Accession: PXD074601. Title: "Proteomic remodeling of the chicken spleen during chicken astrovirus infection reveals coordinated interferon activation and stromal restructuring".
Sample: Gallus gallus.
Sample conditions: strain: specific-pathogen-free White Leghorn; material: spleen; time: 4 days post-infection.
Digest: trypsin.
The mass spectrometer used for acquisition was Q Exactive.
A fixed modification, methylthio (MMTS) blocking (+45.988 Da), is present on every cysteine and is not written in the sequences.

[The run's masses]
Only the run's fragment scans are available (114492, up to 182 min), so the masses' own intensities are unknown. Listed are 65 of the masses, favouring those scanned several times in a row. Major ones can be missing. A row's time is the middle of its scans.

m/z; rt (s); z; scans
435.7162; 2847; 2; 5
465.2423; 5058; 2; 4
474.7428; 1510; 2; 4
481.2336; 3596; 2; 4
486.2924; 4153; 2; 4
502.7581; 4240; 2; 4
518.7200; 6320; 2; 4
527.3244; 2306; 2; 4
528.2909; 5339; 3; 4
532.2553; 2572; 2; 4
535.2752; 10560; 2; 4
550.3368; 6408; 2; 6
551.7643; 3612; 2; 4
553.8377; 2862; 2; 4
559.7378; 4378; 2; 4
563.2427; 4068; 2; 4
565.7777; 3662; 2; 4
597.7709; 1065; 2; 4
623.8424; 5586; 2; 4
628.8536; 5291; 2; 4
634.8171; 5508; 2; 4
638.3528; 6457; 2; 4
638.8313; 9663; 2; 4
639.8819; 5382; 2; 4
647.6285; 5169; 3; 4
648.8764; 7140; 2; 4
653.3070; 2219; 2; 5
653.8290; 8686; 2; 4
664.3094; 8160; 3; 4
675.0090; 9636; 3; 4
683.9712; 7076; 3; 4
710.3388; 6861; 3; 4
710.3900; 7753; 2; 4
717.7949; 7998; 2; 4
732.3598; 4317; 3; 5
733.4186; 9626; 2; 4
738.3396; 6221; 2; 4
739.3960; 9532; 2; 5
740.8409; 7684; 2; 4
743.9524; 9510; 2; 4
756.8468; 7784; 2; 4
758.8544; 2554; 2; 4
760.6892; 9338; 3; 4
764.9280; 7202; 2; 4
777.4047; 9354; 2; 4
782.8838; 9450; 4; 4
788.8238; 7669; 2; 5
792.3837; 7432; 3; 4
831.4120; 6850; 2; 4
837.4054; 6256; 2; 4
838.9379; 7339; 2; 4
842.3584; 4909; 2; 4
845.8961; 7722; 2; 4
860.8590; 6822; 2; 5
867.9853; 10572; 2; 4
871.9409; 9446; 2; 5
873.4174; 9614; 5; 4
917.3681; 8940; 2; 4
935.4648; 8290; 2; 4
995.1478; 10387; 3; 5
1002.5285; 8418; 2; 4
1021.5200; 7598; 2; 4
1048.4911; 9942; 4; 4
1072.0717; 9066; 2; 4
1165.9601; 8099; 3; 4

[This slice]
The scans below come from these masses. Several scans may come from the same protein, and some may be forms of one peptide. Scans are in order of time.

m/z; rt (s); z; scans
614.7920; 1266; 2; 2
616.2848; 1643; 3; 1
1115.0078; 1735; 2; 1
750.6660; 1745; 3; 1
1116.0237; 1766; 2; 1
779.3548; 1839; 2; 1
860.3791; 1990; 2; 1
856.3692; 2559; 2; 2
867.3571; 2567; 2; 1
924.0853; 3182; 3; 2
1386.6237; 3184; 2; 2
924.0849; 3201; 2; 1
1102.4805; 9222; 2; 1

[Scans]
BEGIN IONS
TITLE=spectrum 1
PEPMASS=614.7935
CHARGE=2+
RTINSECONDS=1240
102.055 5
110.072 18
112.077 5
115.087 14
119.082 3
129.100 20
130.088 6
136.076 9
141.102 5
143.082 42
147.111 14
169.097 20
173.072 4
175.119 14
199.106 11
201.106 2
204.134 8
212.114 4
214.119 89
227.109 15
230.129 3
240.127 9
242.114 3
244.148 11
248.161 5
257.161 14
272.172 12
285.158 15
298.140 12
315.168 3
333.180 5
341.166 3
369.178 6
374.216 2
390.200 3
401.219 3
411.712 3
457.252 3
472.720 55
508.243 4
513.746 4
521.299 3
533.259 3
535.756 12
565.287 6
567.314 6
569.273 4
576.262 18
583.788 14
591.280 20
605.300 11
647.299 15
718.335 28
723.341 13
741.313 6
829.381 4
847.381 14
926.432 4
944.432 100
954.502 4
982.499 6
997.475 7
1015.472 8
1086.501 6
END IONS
Plausible peptides:
#1 AAAAPEAAGGEEGK (confidence 0.99)
Source protein: Myristoylated alanine-rich C-kinase substrate (MARCKS, P16527)
Explained peaks: y10 at 944.432; b3 at 214.119; y10²⁺ at 472.720; b2 at 143.082; y8 at 718.335; int AP at 169.097; y6 at 576.262; b4 at 285.158; y7 at 647.299; y1 at 147.111; a4 at 257.161; y9 at 847.381; a2 at 115.087; int APE at 298.140; y2 at 204.134; y11 at 1015.472; y12 at 1086.501; int AAPE at 369.178; y1-NH3 at 130.088; y3 at 333.180; Imm-E at 102.055; int AP-CO at 141.102; y10-H2O at 926.432; y11²⁺ at 508.243; y3-H2O at 315.168

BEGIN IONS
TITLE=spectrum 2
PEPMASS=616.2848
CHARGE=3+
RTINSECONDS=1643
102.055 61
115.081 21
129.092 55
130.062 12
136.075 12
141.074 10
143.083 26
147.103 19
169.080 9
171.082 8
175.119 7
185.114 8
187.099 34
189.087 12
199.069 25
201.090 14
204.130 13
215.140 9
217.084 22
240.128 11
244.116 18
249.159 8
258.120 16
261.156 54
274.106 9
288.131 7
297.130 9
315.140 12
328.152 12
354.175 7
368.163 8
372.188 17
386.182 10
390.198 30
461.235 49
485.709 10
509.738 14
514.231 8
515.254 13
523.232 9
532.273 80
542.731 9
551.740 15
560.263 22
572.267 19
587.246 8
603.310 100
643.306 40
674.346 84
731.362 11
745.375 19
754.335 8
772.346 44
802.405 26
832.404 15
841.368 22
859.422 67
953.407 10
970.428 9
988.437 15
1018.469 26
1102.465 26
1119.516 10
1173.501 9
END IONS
Plausible peptides:
#1 KEAGEGAESEGGAAAAAEGGK (confidence 0.99)
Source protein: Myristoylated alanine-rich C-kinase substrate (MARCKS, P16527)
Explained peaks: y7 at 603.310; y8 at 674.346; y6 at 532.273; y11 at 859.422; Imm-E at 102.055; y3 at 261.156; y5 at 461.235; b8 at 772.346; b7 at 643.306; y4 at 390.198; y10 at 802.405; int AA at 143.083; b12 at 1102.465; int ES-H2O at 199.069; b9-H2O at 841.368; int ES at 217.084; b6 at 572.267; y4-H2O at 372.188; b12²⁺ at 551.740; int ES-CO at 189.087; b10-H2O²⁺ at 485.709; b12-H2O²⁺ at 542.731; b13 at 1173.501; int SEG at 274.106; b8-H2O at 754.335

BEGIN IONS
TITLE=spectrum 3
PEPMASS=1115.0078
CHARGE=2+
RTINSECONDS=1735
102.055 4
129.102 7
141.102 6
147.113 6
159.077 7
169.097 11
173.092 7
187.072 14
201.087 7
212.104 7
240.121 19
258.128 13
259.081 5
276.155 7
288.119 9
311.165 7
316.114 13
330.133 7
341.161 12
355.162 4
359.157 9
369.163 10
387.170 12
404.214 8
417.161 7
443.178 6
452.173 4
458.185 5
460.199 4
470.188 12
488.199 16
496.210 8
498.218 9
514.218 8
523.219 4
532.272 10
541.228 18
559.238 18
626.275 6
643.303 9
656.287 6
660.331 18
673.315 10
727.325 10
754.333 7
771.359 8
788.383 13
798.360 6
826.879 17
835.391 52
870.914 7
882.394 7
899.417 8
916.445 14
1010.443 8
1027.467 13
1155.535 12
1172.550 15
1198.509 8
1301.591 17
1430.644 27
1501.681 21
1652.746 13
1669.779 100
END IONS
Plausible peptides:
#1 ATGEEAPAAEEQQQQQQQEK picked at isotope +1 (confidence 0.99)
Source protein: Myristoylated alanine-rich C-kinase substrate (MARCKS, P16527)
Explained peaks: y14 at 1669.779; y14²⁺ at 835.391; y11 at 1430.644; y12 at 1501.681; y5 at 660.331; b6-H2O at 541.228; b6 at 559.238; y10 at 1301.591; y14-NH3²⁺ at 826.879; b5 at 488.199; y9 at 1172.550; int GE at 187.072; y7 at 916.445; int GEE at 316.114; y8-NH3 at 1027.467; y6 at 788.383; y14-NH3 at 1652.746; b5-H2O at 470.188; y9-NH3 at 1155.535; int AP at 169.097; y4 at 532.272; b8 at 727.325; b4 at 359.157; y5-NH3 at 643.303; int PAAEE at 498.218; int TGE at 288.119; y7-NH3 at 899.417; y3 at 404.214; y6-NH3 at 771.359; b2 at 173.092; y1-H2O at 129.102; y15²⁺ at 870.914; b3-H2O at 212.104; int EA at 201.087; int TGEE at 417.161; int TG at 159.077; y2 at 276.155; b7 at 656.287; y1 at 147.113; b9 at 798.360; int AP-CO at 141.102; int PAAEEQ at 626.275; int AEEQ at 458.185; Imm-E at 102.055

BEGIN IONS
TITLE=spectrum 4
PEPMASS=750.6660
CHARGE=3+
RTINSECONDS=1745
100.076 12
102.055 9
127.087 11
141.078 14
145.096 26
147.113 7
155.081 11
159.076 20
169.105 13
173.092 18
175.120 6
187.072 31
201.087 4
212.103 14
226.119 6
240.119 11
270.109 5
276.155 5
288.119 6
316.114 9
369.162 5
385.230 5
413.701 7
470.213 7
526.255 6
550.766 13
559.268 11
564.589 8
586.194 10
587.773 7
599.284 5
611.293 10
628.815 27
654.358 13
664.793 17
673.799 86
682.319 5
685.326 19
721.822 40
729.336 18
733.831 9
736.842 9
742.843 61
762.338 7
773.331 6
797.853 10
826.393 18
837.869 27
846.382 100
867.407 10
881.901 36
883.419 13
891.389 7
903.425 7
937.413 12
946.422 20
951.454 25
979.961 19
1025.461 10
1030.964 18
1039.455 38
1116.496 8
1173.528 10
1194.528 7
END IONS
Plausible peptides:
#1 ATGEEAPAAEEQQQQQQQEK + a sodium ion in place of a proton (+21.982 Da) (site open) (confidence 0.40)
Source protein: Myristoylated alanine-rich C-kinase substrate (MARCKS, P16527), if the peptide is right
Explained peaks: y14²⁺ at 846.382; y18²⁺ at 1039.455; y15²⁺ at 881.901; y14-NH3²⁺ at 837.869; a2 at 145.096; y16²⁺ at 946.422; b2 at 173.092; b3-H2O at 212.103; y16-H2O²⁺ at 937.413; b2-H2O at 155.081; y13²⁺ at 797.853; int GEE at 316.114; Imm-E at 102.055; y12²⁺ at 762.338; y1 at 147.113; int TGE at 288.119; int TGE-H2O at 270.109; y5 at 682.319

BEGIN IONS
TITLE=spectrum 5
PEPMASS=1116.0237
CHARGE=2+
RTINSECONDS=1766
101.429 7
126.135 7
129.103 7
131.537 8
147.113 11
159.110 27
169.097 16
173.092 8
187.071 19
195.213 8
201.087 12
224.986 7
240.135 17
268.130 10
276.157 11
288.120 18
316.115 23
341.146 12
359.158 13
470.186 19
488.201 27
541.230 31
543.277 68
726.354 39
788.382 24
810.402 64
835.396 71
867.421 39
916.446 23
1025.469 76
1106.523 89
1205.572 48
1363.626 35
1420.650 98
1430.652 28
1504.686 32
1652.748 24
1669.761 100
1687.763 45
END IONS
Plausible peptides:
#1 ATGEEAPAAEEQQQQQQQEK picked at isotope +3 (confidence 0.90)
Source protein: Myristoylated alanine-rich C-kinase substrate (MARCKS, P16527)
Explained peaks: y14 at 1669.761; y14²⁺ at 835.396; b6-H2O at 541.230; y11 at 1430.652; b5 at 488.201; y6 at 788.382; y14-NH3 at 1652.748; y7 at 916.446; int GEE at 316.115; b5-H2O at 470.186; int TGE at 288.120; int APA at 240.135; b4 at 359.158; b4-H2O at 341.146; y2 at 276.157; y1 at 147.113; b2 at 173.092; y1-H2O at 129.103

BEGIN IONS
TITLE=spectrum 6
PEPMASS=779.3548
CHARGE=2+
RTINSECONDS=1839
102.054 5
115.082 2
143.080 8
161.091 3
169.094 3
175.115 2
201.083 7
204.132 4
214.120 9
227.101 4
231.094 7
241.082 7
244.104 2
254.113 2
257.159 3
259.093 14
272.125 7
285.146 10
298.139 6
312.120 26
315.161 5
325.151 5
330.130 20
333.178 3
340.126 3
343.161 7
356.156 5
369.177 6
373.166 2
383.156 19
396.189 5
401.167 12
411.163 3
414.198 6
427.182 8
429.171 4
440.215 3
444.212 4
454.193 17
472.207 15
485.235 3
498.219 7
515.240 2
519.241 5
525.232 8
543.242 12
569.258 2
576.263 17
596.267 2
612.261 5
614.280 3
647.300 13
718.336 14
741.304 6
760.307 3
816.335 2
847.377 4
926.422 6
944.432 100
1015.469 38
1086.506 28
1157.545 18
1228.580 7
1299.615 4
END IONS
Against scan 1, this peptide measures about 329.12 Da heavier. Shared peaks include that scan's y3, y6, y7, y8, y9, y10, y11 and y12. Moved by the same mass: scan 1's b2 to 472.207 (b5 here), b3 to 543.242 (b6 here), b4 to 614.280 (b7 here).
Plausible peptides:
#1 EEAAAAAPEAAGGEEGK (confidence 0.99)
Source protein: Myristoylated alanine-rich C-kinase substrate (MARCKS, P16527)
Explained peaks: y10 at 944.432; y11 at 1015.469; y12 at 1086.506; b3-H2O at 312.120; b3 at 330.130; b4-H2O at 383.156; y13 at 1157.545; y6 at 576.263; b5-H2O at 454.193; b5 at 472.207; b2 at 259.093; y8 at 718.336; y7 at 647.300; b6 at 543.242; b4 at 401.167; int AAA at 214.120; b6-H2O at 525.232; int AA at 143.080; b2-H2O at 241.082; int EAA at 272.125; int EAAA at 343.161; y14 at 1228.580; int APE at 298.139; y10-H2O at 926.422; int AAPE at 369.177; y5 at 519.241; a1 at 102.054; y9 at 847.377; y4-H2O at 444.212; int PE at 227.101; y2 at 204.132; y15 at 1299.615; b7 at 614.280; y3 at 333.178; int EAA-H2O at 254.113; b7-H2O at 596.267

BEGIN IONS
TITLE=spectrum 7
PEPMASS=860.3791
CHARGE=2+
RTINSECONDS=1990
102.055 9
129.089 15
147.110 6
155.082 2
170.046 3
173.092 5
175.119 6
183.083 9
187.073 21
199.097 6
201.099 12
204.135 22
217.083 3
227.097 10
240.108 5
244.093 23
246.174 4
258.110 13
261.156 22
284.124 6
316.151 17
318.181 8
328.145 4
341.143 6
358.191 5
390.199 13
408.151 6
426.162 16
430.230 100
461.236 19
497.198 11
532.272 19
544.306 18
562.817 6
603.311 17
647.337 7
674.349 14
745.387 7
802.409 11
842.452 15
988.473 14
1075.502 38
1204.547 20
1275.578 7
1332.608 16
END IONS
Plausible peptides:
#1 EAGEGAESEGGAAAAAEGGK picked at isotope +1 (confidence 0.99)
Source protein: Myristoylated alanine-rich C-kinase substrate (MARCKS, P16527)
Explained peaks: y13 at 1075.502; int GEG at 244.093; y3 at 261.156; y2 at 204.135; int GE at 187.073; y14 at 1204.547; y6 at 532.272; y5 at 461.236; y7 at 603.311; b5-H2O at 426.162; y16 at 1332.608; y8 at 674.349; y12 at 988.473; y4 at 390.199; b3 at 258.110; b6-H2O at 497.198; y10 at 802.409; a1 at 102.055; y9 at 745.387; y15 at 1275.578; y1 at 147.110; a2 at 173.092; int ES at 217.083

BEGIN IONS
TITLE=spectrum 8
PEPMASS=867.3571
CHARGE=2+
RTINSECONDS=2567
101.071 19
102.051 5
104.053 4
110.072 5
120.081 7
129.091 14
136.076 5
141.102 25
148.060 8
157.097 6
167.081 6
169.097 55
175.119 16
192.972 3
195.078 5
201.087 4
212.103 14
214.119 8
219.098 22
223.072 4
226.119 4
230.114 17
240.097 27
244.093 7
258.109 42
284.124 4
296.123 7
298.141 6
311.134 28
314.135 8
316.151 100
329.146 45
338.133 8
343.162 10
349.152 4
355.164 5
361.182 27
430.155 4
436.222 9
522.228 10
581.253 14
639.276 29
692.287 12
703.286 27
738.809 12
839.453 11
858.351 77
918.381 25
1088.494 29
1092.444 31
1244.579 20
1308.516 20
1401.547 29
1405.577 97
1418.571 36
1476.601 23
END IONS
Plausible peptides:
#1 QEAPSESSPEGPAEPAE + a sodium ion in place of a proton (+21.982 Da) (site open) (confidence 0.90)
Source protein: Myristoylated alanine-rich C-kinase substrate (MARCKS, P16527)
Explained peaks: y3 at 316.151; y14 at 1405.577; precursor-H2O²⁺ at 858.351; int AP at 169.097; b3 at 329.146; b2 at 258.109; b14 at 1418.571; y11 at 1092.444; b14-NH3 at 1401.547; b3-H2O at 311.134; b2-H2O at 240.097; y9 at 918.381; int AP-CO at 141.102; y15 at 1476.601; y2 at 219.098; y13 at 1308.516; a1 at 101.071; a2 at 230.114; y7 at 692.287; y1 at 148.060; int PSE at 314.135; int PSE-H2O at 296.123; y3-H2O at 298.141; int EGPA at 355.164; int PEG at 284.124; int GPA at 226.119; y2-H2O at 201.087

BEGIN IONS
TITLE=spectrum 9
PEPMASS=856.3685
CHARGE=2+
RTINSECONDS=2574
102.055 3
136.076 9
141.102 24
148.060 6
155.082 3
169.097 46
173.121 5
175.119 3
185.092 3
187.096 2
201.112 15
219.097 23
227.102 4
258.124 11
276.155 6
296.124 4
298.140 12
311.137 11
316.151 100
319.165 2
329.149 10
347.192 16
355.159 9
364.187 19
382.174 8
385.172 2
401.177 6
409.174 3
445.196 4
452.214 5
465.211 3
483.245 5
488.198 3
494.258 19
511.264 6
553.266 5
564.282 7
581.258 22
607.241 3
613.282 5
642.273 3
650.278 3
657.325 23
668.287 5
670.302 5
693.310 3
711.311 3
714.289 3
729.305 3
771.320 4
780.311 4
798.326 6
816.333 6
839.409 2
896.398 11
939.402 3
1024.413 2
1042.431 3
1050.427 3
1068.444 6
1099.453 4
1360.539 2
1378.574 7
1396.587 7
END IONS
Against scan 8, this peptide measures about 21.98 Da lighter. Shared peaks include scan 8's b3, y1, y2 and y3. Shifted by that mass: scan 8's b14 to 1396.587, y7 to 670.302, y9 to 896.398.
Plausible peptides:
#1 QEAPSESSPEGPAEPAE (confidence 0.99)
Source protein: Myristoylated alanine-rich C-kinase substrate (MARCKS, P16527)
Explained peaks: y3 at 316.151; int AP at 169.097; int AP-CO at 141.102; y2 at 219.097; int PEGPAE at 581.258; y3-H2O at 298.140; b3-H2O at 311.137; y9 at 896.398; b3 at 329.149; int EGPA at 355.159; b14-H2O at 1378.574; b14 at 1396.587; b8-H2O at 798.326; y1 at 148.060; b8 at 816.333; y7 at 670.302; y6 at 613.282; int PEGPA at 452.214; b11 at 1099.453; int PE at 227.102; y4 at 445.196; Imm-E at 102.055; b4-NH3 at 409.174; b10 at 1042.431; b7 at 729.305; int PSESS at 488.198; int PS at 185.092; b6 at 642.273; int GP at 155.082; b10-H2O at 1024.413; int EAPS at 385.172

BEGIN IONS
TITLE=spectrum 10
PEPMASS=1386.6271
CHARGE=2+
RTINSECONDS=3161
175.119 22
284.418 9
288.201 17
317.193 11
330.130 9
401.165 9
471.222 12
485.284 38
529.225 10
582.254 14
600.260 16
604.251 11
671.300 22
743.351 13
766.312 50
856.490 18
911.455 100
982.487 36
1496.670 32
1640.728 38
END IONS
Plausible peptides:
#1 AAEEAGAAATSEAGSGEQEAAPAEEPAAAR picked at isotope +2 (confidence 0.90)
Source protein: Myristoylated alanine-rich C-kinase substrate (MARCKS, P16527)
Explained peaks: y9 at 911.455; y17 at 1640.728; y5 at 485.284; y10 at 982.487; y15 at 1496.670; y1 at 175.119; b8 at 671.300; b7 at 600.260; b7-H2O at 582.254; y3 at 317.193; b6 at 529.225; int AEE at 330.130; b4 at 401.165

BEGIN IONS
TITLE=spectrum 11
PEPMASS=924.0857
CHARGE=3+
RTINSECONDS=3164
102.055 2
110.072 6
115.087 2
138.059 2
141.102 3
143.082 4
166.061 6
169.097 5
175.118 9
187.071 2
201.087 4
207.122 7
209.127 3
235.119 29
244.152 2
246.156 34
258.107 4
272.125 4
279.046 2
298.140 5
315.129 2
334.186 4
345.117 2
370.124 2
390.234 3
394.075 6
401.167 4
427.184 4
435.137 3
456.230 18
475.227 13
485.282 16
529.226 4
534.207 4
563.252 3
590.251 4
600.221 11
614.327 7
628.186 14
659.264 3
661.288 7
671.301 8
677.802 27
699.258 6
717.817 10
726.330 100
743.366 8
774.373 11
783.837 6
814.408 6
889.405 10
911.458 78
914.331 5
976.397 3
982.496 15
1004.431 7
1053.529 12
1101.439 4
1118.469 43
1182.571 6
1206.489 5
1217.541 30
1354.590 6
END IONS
Plausible peptides:
#1 AAEEAGAAATSEAGSGEQEAAPAEEPAAAR (confidence 0.99)
Source protein: Myristoylated alanine-rich C-kinase substrate (MARCKS, P16527)
Explained peaks: y7-NH3 at 726.330; y9 at 911.458; y2 at 246.156; y9²⁺ at 456.230; y5 at 485.282; y10 at 982.496; y11 at 1053.529; y1 at 175.118; b8 at 671.301; y7 at 743.366; y6 at 614.327; y8 at 814.408; y12 at 1182.571; int AP at 169.097; int PAE at 298.140; int EQ at 258.107; b4 at 401.167; b2 at 143.082; b6 at 529.226; b3 at 272.125; int PAEE at 427.184; int AE at 201.087; int AP-CO at 141.102; Imm-E at 102.055; int GE at 187.071; int GEQ at 315.129; a2 at 115.087
Probably co-isolated: CEDPHVNDDLADNDAR, 2+, precursor 922.86. Ions: b2 at 279.046; b3 at 394.075; y4 at 475.227; y5 at 590.251; b5 at 628.186; y6 at 661.288; y7 at 774.373; y8 at 889.405; y9 at 1004.431; y10 at 1118.469; y11 at 1217.541; y12 at 1354.590

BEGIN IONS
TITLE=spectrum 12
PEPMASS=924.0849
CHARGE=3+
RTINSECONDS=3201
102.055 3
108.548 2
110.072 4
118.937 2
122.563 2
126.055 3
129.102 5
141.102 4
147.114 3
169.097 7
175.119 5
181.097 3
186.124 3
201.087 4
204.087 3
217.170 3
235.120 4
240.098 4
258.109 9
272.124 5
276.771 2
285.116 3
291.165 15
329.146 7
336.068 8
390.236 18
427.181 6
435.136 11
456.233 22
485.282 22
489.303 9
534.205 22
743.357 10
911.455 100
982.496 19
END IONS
Same precursor as scan 11. Recurring here: scan 11's b3, y1, y5, y9, y9²⁺ and y10.
Plausible peptides:
#1 AAEEAGAAATSEAGSGEQEAAPAEEPAAAR (confidence 0.60)
Source protein: Myristoylated alanine-rich C-kinase substrate (MARCKS, P16527), if the peptide is right
Explained peaks: y9 at 911.455; y9²⁺ at 456.233; y5 at 485.282; y10 at 982.496; int EQ at 258.109; int AP at 169.097; int QEA at 329.146; int PAEE at 427.181; y1 at 175.119; b3 at 272.124; int AE at 201.087; int EQ-H2O at 240.098; int AP-CO at 141.102; Imm-E at 102.055

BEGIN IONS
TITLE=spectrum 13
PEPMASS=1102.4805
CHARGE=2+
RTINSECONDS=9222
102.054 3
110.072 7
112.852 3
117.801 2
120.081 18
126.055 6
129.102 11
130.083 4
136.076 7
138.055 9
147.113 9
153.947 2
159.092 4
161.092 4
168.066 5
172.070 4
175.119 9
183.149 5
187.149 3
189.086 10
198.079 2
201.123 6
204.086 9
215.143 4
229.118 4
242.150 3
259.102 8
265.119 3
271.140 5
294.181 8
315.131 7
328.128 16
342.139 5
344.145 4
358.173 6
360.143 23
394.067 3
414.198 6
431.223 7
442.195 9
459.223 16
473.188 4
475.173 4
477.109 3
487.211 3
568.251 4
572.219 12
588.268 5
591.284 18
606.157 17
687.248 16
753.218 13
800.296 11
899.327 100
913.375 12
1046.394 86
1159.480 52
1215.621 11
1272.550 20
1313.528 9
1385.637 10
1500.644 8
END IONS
Plausible peptides:
#1 TSGNVEDDLIIFPDDCEFK picked at isotope +1 (confidence 0.99)
Source protein: Adhesion regulating molecule 1 (ADRM1, A0A8V0ZSM5)
Explained peaks: y7 at 899.327; y8 at 1046.394; y9 at 1159.480; y10 at 1272.550; Imm-F at 120.081; int PDDCE at 606.157; b5 at 459.223; y5 at 687.248; int PDDCEF at 753.218; y4 at 572.219; y1-H2O at 129.102; b8-H2O at 800.296; b2 at 189.086; y11 at 1385.637; y1 at 147.113; b5-NH3 at 442.195; y2 at 294.181; int SGN at 259.102; a5 at 431.223; int SGNV at 358.173; int VE-CO at 201.123; b6 at 588.268; b4-H2O at 342.139; int GNV at 271.140; int VED at 344.145; int VE at 229.118; int EDDL at 473.188; int GN at 172.070; a2 at 161.092; int PDDC at 477.109; Imm-E at 102.054

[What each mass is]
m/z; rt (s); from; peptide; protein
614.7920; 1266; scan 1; AAAAPEAAGGEEGK; MARCKS
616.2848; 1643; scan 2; KEAGEGAESEGGAAAAAEGGK; MARCKS
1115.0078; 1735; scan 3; ATGEEAPAAEEQQQQQQQEK picked at isotope +1; MARCKS
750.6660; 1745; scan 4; ATGEEAPAAEEQQQQQQQEK, carrying a sodium ion in place of a proton (+21.982 Da) at an undetermined site (only a guess); MARCKS, if the peptide is right
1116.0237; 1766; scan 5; ATGEEAPAAEEQQQQQQQEK picked at isotope +3; MARCKS
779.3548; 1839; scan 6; EEAAAAAPEAAGGEEGK; MARCKS
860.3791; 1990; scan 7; EAGEGAESEGGAAAAAEGGK picked at isotope +1; MARCKS
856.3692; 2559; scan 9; QEAPSESSPEGPAEPAE; MARCKS
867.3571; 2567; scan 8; QEAPSESSPEGPAEPAE plus a sodium ion in place of a proton (+21.982 Da), site not determined; MARCKS
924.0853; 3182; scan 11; AAEEAGAAATSEAGSGEQEAAPAEEPAAAR; MARCKS
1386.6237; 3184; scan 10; AAEEAGAAATSEAGSGEQEAAPAEEPAAAR picked at isotope +2; MARCKS
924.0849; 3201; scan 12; AAEEAGAAATSEAGSGEQEAAPAEEPAAAR (uncertain); MARCKS, if the peptide is right
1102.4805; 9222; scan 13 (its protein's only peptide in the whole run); TSGNVEDDLIIFPDDCEFK picked at isotope +1; ADRM1 (rests on one peptide)

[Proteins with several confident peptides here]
- Scans 1, 2, 3, 5, 6, 7, 8, 9, 10 and 11: 7 peptides of Myristoylated alanine-rich C-kinase substrate (MARCKS, P16527). These scans cover residues 141-178 and 215-281 of its 281 residues. Scans 4 and 12 may belong here too.